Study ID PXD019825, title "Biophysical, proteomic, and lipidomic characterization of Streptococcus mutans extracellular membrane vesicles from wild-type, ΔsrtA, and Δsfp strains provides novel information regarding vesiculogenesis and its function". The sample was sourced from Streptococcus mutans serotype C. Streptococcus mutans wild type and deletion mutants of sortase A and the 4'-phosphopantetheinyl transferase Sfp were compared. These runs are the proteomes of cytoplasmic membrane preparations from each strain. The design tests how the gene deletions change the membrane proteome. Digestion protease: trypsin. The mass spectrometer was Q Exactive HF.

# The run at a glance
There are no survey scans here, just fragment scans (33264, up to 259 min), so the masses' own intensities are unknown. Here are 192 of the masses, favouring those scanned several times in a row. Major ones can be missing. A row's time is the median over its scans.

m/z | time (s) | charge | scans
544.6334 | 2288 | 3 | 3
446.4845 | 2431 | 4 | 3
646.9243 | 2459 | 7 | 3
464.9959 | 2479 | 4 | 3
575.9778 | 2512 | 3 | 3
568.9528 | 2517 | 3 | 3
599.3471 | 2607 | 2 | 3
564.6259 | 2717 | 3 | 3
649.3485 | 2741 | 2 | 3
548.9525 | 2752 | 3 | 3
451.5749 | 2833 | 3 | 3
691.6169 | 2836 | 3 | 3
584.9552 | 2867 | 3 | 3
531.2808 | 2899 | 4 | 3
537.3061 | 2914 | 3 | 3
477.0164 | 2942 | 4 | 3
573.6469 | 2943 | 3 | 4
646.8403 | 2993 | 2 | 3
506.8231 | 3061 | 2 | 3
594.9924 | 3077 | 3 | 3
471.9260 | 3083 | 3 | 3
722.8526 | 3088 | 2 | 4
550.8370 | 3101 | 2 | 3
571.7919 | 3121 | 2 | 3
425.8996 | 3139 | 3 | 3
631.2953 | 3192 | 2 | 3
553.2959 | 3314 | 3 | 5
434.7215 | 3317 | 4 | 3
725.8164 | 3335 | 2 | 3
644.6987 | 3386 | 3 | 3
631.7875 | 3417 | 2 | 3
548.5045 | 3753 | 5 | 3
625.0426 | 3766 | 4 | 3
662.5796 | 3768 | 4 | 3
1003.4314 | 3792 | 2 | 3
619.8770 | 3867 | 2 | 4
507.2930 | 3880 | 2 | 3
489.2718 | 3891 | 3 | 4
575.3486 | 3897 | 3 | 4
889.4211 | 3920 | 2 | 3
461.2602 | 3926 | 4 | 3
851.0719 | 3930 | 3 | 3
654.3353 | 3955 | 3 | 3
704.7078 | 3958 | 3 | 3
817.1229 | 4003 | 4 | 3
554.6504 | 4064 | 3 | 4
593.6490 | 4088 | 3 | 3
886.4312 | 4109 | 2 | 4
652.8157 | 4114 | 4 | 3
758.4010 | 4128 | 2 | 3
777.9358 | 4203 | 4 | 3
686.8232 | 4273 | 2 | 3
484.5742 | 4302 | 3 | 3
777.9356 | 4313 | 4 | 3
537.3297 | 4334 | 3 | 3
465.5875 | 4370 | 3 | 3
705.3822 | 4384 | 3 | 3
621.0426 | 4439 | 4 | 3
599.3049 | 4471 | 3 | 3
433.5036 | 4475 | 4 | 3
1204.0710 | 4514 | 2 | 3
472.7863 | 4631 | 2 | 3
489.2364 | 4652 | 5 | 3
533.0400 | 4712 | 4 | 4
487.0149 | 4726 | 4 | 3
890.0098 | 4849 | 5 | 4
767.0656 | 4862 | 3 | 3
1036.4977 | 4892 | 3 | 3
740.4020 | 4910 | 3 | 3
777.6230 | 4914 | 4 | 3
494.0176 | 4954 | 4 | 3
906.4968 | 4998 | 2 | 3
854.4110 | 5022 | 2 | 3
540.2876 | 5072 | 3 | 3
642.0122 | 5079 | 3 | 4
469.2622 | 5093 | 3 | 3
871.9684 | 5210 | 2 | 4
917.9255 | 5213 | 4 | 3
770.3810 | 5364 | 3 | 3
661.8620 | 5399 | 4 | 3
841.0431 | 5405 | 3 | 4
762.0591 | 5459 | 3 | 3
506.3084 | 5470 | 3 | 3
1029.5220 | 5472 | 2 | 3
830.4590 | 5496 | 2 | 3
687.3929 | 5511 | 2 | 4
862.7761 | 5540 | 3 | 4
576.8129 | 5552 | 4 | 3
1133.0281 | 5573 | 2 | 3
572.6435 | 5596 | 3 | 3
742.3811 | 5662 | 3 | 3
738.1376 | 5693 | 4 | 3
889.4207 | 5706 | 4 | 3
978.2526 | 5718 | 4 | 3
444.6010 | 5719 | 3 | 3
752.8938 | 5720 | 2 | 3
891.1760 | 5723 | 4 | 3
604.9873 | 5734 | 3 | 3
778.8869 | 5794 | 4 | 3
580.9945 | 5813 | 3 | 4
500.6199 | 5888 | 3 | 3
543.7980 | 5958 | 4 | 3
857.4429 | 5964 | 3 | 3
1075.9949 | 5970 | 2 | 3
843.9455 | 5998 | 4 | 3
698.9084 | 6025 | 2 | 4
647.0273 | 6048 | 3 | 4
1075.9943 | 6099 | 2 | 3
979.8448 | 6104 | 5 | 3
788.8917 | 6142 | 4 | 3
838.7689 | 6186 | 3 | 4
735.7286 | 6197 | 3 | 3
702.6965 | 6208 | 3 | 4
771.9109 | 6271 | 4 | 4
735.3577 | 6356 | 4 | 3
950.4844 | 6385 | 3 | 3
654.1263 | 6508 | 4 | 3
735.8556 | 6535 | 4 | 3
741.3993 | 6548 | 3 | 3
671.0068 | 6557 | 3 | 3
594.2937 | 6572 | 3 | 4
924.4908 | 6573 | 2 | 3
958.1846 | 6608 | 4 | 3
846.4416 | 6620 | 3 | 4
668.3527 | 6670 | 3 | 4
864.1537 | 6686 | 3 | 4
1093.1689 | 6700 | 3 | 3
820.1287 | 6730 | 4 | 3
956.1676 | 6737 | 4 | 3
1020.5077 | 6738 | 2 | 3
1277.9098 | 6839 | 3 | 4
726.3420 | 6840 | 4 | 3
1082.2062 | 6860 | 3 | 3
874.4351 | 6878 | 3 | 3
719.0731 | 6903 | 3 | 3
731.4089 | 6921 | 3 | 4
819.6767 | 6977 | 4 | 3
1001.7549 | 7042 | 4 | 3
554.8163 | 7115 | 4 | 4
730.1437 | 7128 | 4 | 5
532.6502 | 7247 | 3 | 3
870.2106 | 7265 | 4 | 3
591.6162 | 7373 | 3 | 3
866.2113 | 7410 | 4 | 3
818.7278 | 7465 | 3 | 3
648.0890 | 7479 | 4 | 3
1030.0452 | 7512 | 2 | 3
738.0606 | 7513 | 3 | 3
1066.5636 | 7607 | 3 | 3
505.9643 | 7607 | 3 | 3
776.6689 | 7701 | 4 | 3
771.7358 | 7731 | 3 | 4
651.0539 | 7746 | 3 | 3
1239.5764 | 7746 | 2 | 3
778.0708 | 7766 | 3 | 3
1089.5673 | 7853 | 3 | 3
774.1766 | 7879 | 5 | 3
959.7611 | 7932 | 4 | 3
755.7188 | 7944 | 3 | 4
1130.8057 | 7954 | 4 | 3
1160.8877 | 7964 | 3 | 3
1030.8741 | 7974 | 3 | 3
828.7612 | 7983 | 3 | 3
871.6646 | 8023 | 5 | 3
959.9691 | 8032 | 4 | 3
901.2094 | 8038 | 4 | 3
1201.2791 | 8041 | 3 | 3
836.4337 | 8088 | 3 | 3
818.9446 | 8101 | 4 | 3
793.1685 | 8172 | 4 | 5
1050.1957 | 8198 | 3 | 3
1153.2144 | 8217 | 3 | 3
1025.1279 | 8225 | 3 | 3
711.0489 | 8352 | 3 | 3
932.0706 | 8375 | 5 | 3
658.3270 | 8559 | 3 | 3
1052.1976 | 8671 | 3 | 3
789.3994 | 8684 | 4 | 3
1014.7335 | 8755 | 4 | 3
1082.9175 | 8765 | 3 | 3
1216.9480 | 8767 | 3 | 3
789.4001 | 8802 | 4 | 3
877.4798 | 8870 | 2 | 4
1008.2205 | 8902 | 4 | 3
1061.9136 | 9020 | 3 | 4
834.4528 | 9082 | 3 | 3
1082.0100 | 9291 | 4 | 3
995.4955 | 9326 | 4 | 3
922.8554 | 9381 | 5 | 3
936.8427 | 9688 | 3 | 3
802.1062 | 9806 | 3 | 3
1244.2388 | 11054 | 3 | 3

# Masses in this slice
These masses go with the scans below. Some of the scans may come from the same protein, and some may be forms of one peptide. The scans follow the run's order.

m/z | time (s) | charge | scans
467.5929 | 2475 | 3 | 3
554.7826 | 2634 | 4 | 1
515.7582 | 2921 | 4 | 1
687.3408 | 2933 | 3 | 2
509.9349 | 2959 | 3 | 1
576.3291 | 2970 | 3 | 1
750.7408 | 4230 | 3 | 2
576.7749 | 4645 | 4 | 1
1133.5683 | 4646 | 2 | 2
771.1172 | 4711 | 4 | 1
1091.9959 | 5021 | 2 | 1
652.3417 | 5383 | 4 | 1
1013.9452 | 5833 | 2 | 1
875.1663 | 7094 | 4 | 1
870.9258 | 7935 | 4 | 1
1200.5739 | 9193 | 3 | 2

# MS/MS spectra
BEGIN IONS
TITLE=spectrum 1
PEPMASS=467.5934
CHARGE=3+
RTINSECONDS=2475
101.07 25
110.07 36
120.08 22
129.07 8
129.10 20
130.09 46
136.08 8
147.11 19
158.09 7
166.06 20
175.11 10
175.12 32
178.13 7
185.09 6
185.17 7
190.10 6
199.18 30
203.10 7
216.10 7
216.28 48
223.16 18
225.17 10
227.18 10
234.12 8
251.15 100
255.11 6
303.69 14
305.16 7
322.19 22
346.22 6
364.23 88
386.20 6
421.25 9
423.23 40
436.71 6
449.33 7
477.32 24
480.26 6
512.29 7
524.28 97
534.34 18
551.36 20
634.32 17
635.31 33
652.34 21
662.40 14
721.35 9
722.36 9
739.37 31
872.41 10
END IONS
Peptide: LHLIGQSQTTFR - 99%
Source protein: Septation ring formation regulator EzrA (ezrA, Q8DTQ3)
Peak identities: 175.12 = y1; 322.19 = y2; 423.23 = y3; 524.28 = y4; 652.34 = y5; 739.37 = y6; 251.15 = b2; 364.23 = b3; 477.32 = b4; 534.34 = b5; 662.40 = b6; 158.09 = y1-NH3; 305.16 = y2-NH3; 634.32 = y5-H2O; 635.31 = y5-NH3; 721.35 = y6-H2O; 722.36 = y6-NH3; 346.22 = b3-H2O; 223.16 = a2; 449.33 = a4; 185.09 = internal TT-H2O; 199.18 = internal LI-CO; 203.10 = internal TT; 216.10 = internal QS; 227.18 = internal LI; 421.25 = internal HLIG; 101.07 = imm(Q); 110.07 = imm(H); 120.08 = imm(F)

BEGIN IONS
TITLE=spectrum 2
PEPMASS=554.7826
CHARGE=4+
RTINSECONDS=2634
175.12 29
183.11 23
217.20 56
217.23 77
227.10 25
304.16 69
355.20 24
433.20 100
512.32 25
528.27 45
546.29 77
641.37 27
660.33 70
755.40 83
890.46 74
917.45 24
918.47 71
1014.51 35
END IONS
Peptide: RLLEENYHFPEKNIEER - 99%
Source protein: Septation ring formation regulator EzrA (ezrA, Q8DTQ3)
Peak identities: 175.12 = y1; 304.16 = y2; 433.20 = y3; 546.29 = y4; 660.33 = y5; 917.45 = y7; 1014.51 = y8; 512.32 = b4; 641.37 = b5; 755.40 = b6; 918.47 = b7; 528.27 = b8++; 227.10 = internal PE; 355.20 = internal PEK

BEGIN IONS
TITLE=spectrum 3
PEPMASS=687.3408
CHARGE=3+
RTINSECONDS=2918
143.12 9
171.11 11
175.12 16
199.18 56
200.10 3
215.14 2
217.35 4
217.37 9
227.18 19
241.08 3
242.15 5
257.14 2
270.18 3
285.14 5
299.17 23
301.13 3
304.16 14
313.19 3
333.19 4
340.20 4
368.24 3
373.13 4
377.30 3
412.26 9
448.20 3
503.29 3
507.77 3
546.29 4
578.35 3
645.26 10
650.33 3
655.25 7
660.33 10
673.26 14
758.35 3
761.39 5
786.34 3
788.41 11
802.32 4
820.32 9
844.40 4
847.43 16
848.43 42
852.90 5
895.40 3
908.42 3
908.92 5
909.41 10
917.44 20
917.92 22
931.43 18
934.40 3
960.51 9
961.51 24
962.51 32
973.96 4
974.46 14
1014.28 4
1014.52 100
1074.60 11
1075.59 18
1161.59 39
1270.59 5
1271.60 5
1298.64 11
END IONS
Compared with scan 2, the neutral mass is about 156.10 Da lighter. Recurring here: that scan's y1, y2, y4, y5 and y8.
Peptide: LLEENYHFPEKNIEER - 99%
Source protein: Septation ring formation regulator EzrA (ezrA, Q8DTQ3)
Peak identities: 175.12 = y1; 304.16 = y2; 546.29 = y4; 660.33 = y5; 1014.52 = y8; 507.77 = y8++; 1161.59 = y9; 1298.64 = y10; 852.90 = y13++; 917.44 = y14++; 973.96 = y15++; 227.18 = b2; 844.40 = y13-NH3++; 908.42 = y14-H2O++; 908.92 = y14-NH3++; 199.18 = a2; 257.14 = internal HF-CO; 285.14 = internal HF; 301.13 = internal YH; 373.13 = internal EEN; 909.41 = y14-NH3++ isotope

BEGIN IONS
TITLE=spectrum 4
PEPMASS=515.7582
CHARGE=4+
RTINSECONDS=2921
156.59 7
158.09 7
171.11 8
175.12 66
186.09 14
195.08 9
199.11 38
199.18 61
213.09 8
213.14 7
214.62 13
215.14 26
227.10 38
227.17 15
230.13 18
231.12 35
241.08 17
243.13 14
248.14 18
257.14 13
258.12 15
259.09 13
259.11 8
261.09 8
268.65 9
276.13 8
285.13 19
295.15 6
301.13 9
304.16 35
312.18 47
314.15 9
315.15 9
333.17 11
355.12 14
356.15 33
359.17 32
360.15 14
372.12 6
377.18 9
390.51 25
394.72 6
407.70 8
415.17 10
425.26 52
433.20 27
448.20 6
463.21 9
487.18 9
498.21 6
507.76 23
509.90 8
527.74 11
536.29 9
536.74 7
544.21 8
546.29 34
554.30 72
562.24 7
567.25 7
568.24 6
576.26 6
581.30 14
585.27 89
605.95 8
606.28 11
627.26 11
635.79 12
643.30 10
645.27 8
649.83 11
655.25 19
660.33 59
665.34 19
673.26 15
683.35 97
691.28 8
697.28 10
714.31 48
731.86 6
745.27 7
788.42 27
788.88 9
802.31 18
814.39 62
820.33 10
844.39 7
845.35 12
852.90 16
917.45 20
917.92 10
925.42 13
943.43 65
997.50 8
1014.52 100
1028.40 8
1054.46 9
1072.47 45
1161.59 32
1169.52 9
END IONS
The same neutral mass as scan 3, in a different charge state and at about the same time. Recurring here: that scan's y1, y2, y4, y5, y8, y8++, y9 and y13++.
Peptide: LLEENYHFPEKNIEER - 99%
Source protein: Septation ring formation regulator EzrA (ezrA, Q8DTQ3)
Peak identities: 175.12 = y1; 304.16 = y2; 433.20 = y3; 546.29 = y4; 660.33 = y5; 788.42 = y6; 394.72 = y6++; 1014.52 = y8; 507.76 = y8++; 1161.59 = y9; 581.30 = y9++; 649.83 = y10++; 852.90 = y13++; 227.17 = b2; 158.09 = y1-NH3; 643.30 = y5-NH3; 997.50 = y8-NH3; 844.39 = y13-NH3++; 199.18 = a2; 415.17 = internal NYH; 448.20 = internal YHF; 544.21 = internal ENYH; 562.24 = internal NYHF
Probably co-isolated: QFTPEEMEELHR (3+), giving 276.13 = b2; 312.18 = y2; 377.18 = b3; 425.26 = y3; 554.30 = y4; 683.35 = y5; 814.39 = y6; 943.43 = y7; 1072.47 = y8; 1169.52 = y9

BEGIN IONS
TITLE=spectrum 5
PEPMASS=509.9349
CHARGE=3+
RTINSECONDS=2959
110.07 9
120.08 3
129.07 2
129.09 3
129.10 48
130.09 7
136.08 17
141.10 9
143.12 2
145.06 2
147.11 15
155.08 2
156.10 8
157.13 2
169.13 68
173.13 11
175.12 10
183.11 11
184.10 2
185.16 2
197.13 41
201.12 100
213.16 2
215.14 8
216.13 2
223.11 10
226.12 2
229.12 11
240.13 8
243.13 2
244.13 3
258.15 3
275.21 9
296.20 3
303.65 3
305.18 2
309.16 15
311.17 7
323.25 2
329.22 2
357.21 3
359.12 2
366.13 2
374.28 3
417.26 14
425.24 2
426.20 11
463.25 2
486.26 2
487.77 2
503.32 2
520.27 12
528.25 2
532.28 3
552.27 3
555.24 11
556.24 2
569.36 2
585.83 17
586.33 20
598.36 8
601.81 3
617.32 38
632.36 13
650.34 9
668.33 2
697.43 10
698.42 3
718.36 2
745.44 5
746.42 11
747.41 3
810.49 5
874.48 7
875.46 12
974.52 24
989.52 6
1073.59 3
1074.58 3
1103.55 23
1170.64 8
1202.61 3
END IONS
Peptide: DLPVNDEIEEVKK - 99%
Source protein: Septation ring formation regulator EzrA (ezrA, Q8DTQ3)
Peak identities: 147.11 = y1; 275.21 = y2; 374.28 = y3; 503.32 = y4; 632.36 = y5; 745.44 = y6; 874.48 = y7; 989.52 = y8; 1103.55 = y9; 552.27 = y9++; 1202.61 = y10; 601.81 = y10++; 650.34 = y11++; 229.12 = b2; 425.24 = b4; 129.10 = y1-H2O; 130.09 = y1-NH3; 486.26 = y8-H2O++; 201.12 = a2; 311.17 = internal PVN; 357.21 = internal EVK; 359.12 = internal NDE; 426.20 = internal PVND; 668.33 = internal PVNDEI

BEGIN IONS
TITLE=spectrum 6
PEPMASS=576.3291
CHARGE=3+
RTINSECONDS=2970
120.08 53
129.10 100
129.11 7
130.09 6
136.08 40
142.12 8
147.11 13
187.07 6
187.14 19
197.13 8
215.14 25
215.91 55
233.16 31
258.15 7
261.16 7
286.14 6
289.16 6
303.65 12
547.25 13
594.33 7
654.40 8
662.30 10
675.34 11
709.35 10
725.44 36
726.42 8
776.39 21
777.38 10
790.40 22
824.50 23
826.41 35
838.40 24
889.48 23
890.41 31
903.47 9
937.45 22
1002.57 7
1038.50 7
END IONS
Peptide: AIREALAVLKEQEEK - 99%
Source protein: Septation ring formation regulator EzrA (ezrA, Q8DTQ3)
Peak identities: 147.11 = y1; 662.30 = y5; 790.40 = y6; 903.47 = y7; 654.40 = b6; 725.44 = b7; 824.50 = b8; 726.42 = b13++; 129.10 = y1-H2O; 130.09 = y1-NH3; 258.15 = y2-H2O; 129.11 = imm(R)

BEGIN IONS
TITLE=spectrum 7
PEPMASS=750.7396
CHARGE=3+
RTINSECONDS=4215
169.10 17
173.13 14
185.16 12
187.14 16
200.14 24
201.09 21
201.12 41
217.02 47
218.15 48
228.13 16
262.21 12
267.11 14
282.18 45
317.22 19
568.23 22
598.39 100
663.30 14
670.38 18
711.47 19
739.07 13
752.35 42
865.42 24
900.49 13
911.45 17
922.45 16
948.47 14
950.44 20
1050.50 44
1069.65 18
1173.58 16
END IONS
Peptide: AEEHTIALGQMTEKIPAIVAK - 90%
Source protein: Septation ring formation regulator EzrA (ezrA, Q8DTQ3)
Peak identities: 218.15 = y2; 317.22 = y3; 598.39 = y6; 711.47 = y7; 1069.65 = y10; 201.09 = b2; 568.23 = b5; 752.35 = b7; 865.42 = b8; 922.45 = b9; 1050.50 = b10; 200.14 = y2-H2O; 201.12 = y2-NH3; 663.30 = b6-H2O; 169.10 = internal PA; 267.11 = internal EH; 282.18 = internal IPA

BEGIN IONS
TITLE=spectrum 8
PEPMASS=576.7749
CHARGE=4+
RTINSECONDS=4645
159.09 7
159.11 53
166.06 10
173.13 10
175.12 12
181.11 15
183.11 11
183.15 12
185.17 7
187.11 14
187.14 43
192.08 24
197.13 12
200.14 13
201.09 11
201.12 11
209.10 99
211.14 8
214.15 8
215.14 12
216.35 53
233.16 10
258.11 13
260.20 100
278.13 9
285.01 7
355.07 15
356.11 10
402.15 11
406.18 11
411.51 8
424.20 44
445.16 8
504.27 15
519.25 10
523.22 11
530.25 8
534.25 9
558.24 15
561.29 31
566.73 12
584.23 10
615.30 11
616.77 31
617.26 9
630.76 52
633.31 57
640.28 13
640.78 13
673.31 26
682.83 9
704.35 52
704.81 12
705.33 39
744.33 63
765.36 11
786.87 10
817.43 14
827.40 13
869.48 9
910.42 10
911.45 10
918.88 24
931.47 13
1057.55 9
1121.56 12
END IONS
Peptide: AHSQINNIESQLNLAEEDIK and a calcium ion in place of two protons (+37.947 Da), position not fixed by the fragments - 90%
Source protein: Septation ring formation regulator EzrA (ezrA, Q8DTQ3)
Peak identities: 260.20 = y2; 504.27 = y4; 633.31 = y5; 704.35 = y6; 817.43 = y7; 931.47 = y8; 827.40 = y14++; 209.10 = b2; 424.20 = b4; 765.36 = b7; 523.22 = b9++; 566.73 = b10++; 630.76 = b11++; 744.33 = b13++; 615.30 = y5-H2O; 704.81 = y12-H2O++; 278.13 = b3-H2O; 406.18 = b4-H2O; 181.11 = a2; 201.09 = internal AE; 445.16 = internal AEED

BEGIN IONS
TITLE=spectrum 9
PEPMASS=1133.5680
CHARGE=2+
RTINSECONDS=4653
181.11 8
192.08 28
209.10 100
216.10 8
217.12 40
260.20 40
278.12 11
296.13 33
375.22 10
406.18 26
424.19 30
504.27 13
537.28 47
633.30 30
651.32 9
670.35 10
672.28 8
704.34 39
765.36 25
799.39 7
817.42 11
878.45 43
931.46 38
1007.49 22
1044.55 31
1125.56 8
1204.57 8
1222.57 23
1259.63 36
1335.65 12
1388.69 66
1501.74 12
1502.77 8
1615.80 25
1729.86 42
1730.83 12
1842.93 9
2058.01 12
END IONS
Relative to scan 8, this peptide measures about 37.95 Da lighter. Recurring here: that scan's b4, b7, y2, y4, y5, y6, y7 and y8.
Peptide: AHSQINNIESQLNLAEEDIK - 99%
Source protein: Septation ring formation regulator EzrA (ezrA, Q8DTQ3)
Peak identities: 260.20 = y2; 375.22 = y3; 504.27 = y4; 633.30 = y5; 704.34 = y6; 817.42 = y7; 931.46 = y8; 1044.55 = y9; 1259.63 = y11; 1388.69 = y12; 1501.74 = y13; 1615.80 = y14; 1729.86 = y15; 1842.93 = y16; 2058.01 = y18; 209.10 = b2; 296.13 = b3; 424.19 = b4; 537.28 = b5; 651.32 = b6; 765.36 = b7; 878.45 = b8; 1007.49 = b9; 1222.57 = b11; 1335.65 = b12; 799.39 = y14-H2O++; 278.12 = b3-H2O; 406.18 = b4-H2O; 1204.57 = b11-H2O; 181.11 = a2; 216.10 = internal SQ

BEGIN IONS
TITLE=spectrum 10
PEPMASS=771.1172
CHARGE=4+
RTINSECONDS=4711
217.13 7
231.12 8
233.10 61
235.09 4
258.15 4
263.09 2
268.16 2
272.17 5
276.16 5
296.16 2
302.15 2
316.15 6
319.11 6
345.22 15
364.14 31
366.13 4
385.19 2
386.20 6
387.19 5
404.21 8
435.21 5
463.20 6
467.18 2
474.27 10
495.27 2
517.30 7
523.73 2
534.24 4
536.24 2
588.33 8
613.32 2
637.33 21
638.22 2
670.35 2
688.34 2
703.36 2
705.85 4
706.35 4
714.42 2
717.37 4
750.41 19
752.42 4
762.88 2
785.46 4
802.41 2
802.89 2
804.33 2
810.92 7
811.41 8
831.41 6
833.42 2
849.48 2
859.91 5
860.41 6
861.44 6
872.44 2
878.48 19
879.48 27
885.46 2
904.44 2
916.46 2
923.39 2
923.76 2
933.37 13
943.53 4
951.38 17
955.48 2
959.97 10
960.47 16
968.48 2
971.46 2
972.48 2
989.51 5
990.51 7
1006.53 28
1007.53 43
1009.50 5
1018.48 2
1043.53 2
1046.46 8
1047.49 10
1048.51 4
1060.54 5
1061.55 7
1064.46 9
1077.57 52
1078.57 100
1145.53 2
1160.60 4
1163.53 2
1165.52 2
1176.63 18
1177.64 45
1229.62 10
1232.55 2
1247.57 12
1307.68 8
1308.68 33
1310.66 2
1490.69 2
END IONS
Peptide: EAIGNNSNELVSLDLDKAESENEAIQEK and a sodium ion in place of a proton (+21.982 Da), position not fixed by the fragments - 90%
Source protein: Septation ring formation regulator EzrA (ezrA, Q8DTQ3)
Peak identities: 276.16 = y2; 404.21 = y3; 517.30 = y4; 588.33 = y5; 717.37 = y6; 831.41 = y7; 960.47 = y8; 1047.49 = y9; 1247.57 = y11; 688.34 = y12++; 1490.69 = y13; 859.91 = y15++; 916.46 = y16++; 959.97 = y17++; 1009.50 = y18++; 951.38 = b9; 1064.46 = b10; 1163.53 = b11; 258.15 = y2-H2O; 386.20 = y3-H2O; 387.19 = y3-NH3; 804.33 = b8-H2O; 933.37 = b9-H2O; 1046.46 = b10-H2O; 1145.53 = b11-H2O; 1232.55 = b12-H2O; 860.41 = y15++ isotope

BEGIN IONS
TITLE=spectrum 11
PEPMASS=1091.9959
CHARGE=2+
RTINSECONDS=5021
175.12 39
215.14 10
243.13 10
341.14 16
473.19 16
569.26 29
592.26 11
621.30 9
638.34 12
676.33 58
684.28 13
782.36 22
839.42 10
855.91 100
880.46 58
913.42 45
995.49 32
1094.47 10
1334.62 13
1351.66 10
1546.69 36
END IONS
Peptide: LEDDFPDQLDDLESGYRR - 99%
Source protein: Septation ring formation regulator EzrA (ezrA, Q8DTQ3)
Peak identities: 175.12 = y1; 638.34 = y5; 880.46 = y7; 995.49 = y8; 1351.66 = y11; 676.33 = y11++; 782.36 = y13++; 855.91 = y14++; 913.42 = y15++; 243.13 = b2; 473.19 = b4; 621.30 = y5-NH3; 1334.62 = y11-NH3; 1546.69 = y13-NH3; 215.14 = a2; 341.14 = internal PDQ; 569.26 = internal PDQLD; 684.28 = internal PDQLDD

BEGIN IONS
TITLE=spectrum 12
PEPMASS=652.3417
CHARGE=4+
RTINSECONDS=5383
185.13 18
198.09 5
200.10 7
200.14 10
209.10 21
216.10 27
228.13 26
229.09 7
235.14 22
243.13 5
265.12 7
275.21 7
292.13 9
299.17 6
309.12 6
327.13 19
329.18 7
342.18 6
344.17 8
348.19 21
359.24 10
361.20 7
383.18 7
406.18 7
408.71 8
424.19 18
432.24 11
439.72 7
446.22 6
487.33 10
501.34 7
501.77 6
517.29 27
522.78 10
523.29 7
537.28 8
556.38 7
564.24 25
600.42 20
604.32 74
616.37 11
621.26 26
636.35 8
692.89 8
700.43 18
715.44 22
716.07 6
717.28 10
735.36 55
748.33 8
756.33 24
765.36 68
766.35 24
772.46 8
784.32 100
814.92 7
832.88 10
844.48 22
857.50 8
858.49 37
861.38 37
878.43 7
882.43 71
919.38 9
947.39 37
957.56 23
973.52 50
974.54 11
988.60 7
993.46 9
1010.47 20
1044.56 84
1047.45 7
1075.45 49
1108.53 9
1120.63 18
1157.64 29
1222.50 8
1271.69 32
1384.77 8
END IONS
Compared with scan 9, the neutral mass is about 340.22 Da heavier. Shared peaks include that scan's b2, b4, b5, b7 and b8. Moved by the same mass: scan 9's y2 to 600.42 (y5 here), y3 to 715.44 (y6 here), y4 to 844.48 (y7 here), y5 to 973.52 (y8 here), y6 to 1044.56 (y9 here).
Peptide: AHSQINNIESQLNLAEEDIKAIR - 99%
Source protein: Septation ring formation regulator EzrA (ezrA, Q8DTQ3)
Peak identities: 359.24 = y3; 487.33 = y4; 600.42 = y5; 715.44 = y6; 844.48 = y7; 973.52 = y8; 1044.56 = y9; 522.78 = y9++; 1157.64 = y10; 1271.69 = y11; 636.35 = y11++; 1384.77 = y12; 692.89 = y12++; 209.10 = b2; 424.19 = b4; 537.28 = b5; 765.36 = b7; 383.18 = b7++; 878.43 = b8; 439.72 = b8++; 406.18 = b4-H2O; 748.33 = b7-NH3; 329.18 = internal SQI

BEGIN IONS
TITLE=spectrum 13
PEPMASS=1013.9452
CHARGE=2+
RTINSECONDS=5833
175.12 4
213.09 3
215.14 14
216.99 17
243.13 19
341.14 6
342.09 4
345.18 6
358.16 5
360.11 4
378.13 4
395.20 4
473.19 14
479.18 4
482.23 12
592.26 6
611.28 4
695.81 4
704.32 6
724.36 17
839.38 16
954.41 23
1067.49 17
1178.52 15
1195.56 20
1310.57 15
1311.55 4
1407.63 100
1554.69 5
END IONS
Against scan 11, the neutral mass is about 156.10 Da lighter. Recurring here: scan 11's b2, b4 and y1. Moved by the same mass, divided by the ion's charge: that scan's y5 to 482.23 (y4 here), y7 to 724.36 (y6 here), y8 to 839.38 (y7 here), y11 to 1195.56 (y10 here), y13++ to 704.32 (y12++ here).
Peptide: LEDDFPDQLDDLESGYR - 99%
Source protein: Septation ring formation regulator EzrA (ezrA, Q8DTQ3)
Peak identities: 175.12 = y1; 395.20 = y3; 482.23 = y4; 611.28 = y5; 724.36 = y6; 839.38 = y7; 954.41 = y8; 1067.49 = y9; 1195.56 = y10; 1310.57 = y11; 1407.63 = y12; 704.32 = y12++; 1554.69 = y13; 243.13 = b2; 358.16 = b3; 473.19 = b4; 1178.52 = y10-NH3; 695.81 = y12-NH3++; 215.14 = a2; 213.09 = internal PD; 341.14 = internal PDQ; 378.13 = internal DDF

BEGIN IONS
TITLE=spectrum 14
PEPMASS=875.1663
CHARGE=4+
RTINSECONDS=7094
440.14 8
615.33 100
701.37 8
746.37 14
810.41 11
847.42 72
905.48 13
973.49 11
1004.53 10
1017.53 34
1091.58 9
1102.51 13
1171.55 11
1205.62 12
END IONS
Peptide: VLHALEM(+15.99)YESLQASIEEGDSNFGITMPEIEK as its M+1 isotope - 45%; alternatively VLHALEM(+15.99)YESLQASIEEGDSN(+0.98)FGITMPEIEK - 10%; alternatively something unlisted - 45%
Deamidation and a 13C precursor both add about 1 Da.
Source protein: Septation ring formation regulator EzrA (ezrA, Q8DTQ3), if the peptide is right
Peak identities (top candidate): 615.33 = y5; 746.37 = y6; 847.42 = y7; 1017.53 = y9; 810.41 = b7; 973.49 = b8; 1102.51 = b9; 1171.55 = b10-H2O

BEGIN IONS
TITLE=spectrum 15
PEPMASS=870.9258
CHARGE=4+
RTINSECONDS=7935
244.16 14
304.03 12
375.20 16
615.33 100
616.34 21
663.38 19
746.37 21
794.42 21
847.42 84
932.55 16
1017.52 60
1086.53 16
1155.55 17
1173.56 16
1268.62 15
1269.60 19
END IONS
Peptide: VLHALEMYESLQASIEEGDSNFGITMPEIEK - 90%
Source protein: Septation ring formation regulator EzrA (ezrA, Q8DTQ3)
Peak identities: 615.33 = y5; 746.37 = y6; 847.42 = y7; 1017.52 = y9; 663.38 = b6; 794.42 = b7; 1086.53 = b9; 1173.56 = b10; 1155.55 = b10-H2O; 1268.62 = b11-H2O

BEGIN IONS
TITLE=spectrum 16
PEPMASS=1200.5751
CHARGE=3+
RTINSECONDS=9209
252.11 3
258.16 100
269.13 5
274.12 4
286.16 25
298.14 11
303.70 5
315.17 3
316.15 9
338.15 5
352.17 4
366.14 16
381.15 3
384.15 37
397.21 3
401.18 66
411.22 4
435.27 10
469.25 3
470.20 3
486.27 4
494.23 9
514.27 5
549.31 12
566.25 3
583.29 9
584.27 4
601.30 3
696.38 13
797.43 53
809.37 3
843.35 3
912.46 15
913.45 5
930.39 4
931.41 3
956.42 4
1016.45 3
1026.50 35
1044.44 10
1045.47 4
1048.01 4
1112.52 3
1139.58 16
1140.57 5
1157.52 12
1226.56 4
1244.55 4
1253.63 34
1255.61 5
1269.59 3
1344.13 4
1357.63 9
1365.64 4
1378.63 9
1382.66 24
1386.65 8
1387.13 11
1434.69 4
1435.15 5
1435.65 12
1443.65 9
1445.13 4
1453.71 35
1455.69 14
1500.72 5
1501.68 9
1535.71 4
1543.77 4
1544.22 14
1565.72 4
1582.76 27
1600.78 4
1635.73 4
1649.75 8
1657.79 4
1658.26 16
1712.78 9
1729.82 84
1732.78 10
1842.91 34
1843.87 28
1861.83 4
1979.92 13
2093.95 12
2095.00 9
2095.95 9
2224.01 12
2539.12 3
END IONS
Peptide: WVDLSLNSFSDIENHIFEAENLNDTFNFIR - 99%
Source protein: Septation ring formation regulator EzrA (ezrA, Q8DTQ3)
Peak identities: 435.27 = y3; 549.31 = y4; 696.38 = y5; 797.43 = y6; 912.46 = y7; 1026.50 = y8; 1139.58 = y9; 1253.63 = y10; 1382.66 = y11; 1453.71 = y12; 1582.76 = y13; 1729.82 = y14; 1842.91 = y15; 1269.59 = y21++; 1386.65 = y23++; 1443.65 = y24++; 1657.79 = y28++; 286.16 = b2; 401.18 = b3; 514.27 = b4; 601.30 = b5; 1365.64 = y11-NH3; 1565.72 = y13-NH3; 1712.78 = y14-NH3; 913.45 = y15-NH3++; 1435.15 = y24-NH3++; 583.29 = b5-H2O; 258.16 = a2; 486.27 = a4; 252.11 = internal NH; 298.14 = internal DLS-H2O; 315.17 = internal SLN; 316.15 = internal DLS; 381.15 = internal ENH; 1435.65 = y24-NH3++ isotope

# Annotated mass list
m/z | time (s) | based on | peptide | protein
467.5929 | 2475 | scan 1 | LHLIGQSQTTFR | ezrA
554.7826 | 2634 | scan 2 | RLLEENYHFPEKNIEER | ezrA
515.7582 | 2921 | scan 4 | LLEENYHFPEKNIEER | ezrA
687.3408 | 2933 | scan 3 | LLEENYHFPEKNIEER | ezrA
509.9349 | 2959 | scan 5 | DLPVNDEIEEVKK | ezrA
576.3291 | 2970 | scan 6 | AIREALAVLKEQEEK | ezrA
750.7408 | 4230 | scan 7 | AEEHTIALGQMTEKIPAIVAK | ezrA
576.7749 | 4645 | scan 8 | AHSQINNIESQLNLAEEDIK, carrying a calcium ion in place of two protons (+37.947 Da) at an undetermined site | ezrA
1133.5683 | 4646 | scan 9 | AHSQINNIESQLNLAEEDIK | ezrA
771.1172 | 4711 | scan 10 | EAIGNNSNELVSLDLDKAESENEAIQEK + a sodium ion in place of a proton (+21.982 Da) (site open) | ezrA
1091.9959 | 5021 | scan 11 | LEDDFPDQLDDLESGYRR | ezrA
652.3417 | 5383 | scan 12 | AHSQINNIESQLNLAEEDIKAIR | ezrA
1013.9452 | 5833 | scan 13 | LEDDFPDQLDDLESGYR | ezrA
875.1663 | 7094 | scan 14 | VLHALEM(+15.99)YESLQASIEEGDSNFGITMPEIEK as its M+1 isotope (only a guess) | ezrA, if the peptide is right
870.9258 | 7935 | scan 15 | VLHALEMYESLQASIEEGDSNFGITMPEIEK | ezrA
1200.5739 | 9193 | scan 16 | WVDLSLNSFSDIENHIFEAENLNDTFNFIR | ezrA

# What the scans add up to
- Scans 1, 2, 3, 4, 5, 6, 7, 8, 9, 10, 11, 12, 13, 15 and 16: 13 peptides of Septation ring formation regulator EzrA (ezrA, Q8DTQ3). These scans cover residues 46-70, 76-140, 145-175, 206-260 and 266-293 of its 574 residues. Scan 14 may belong here too.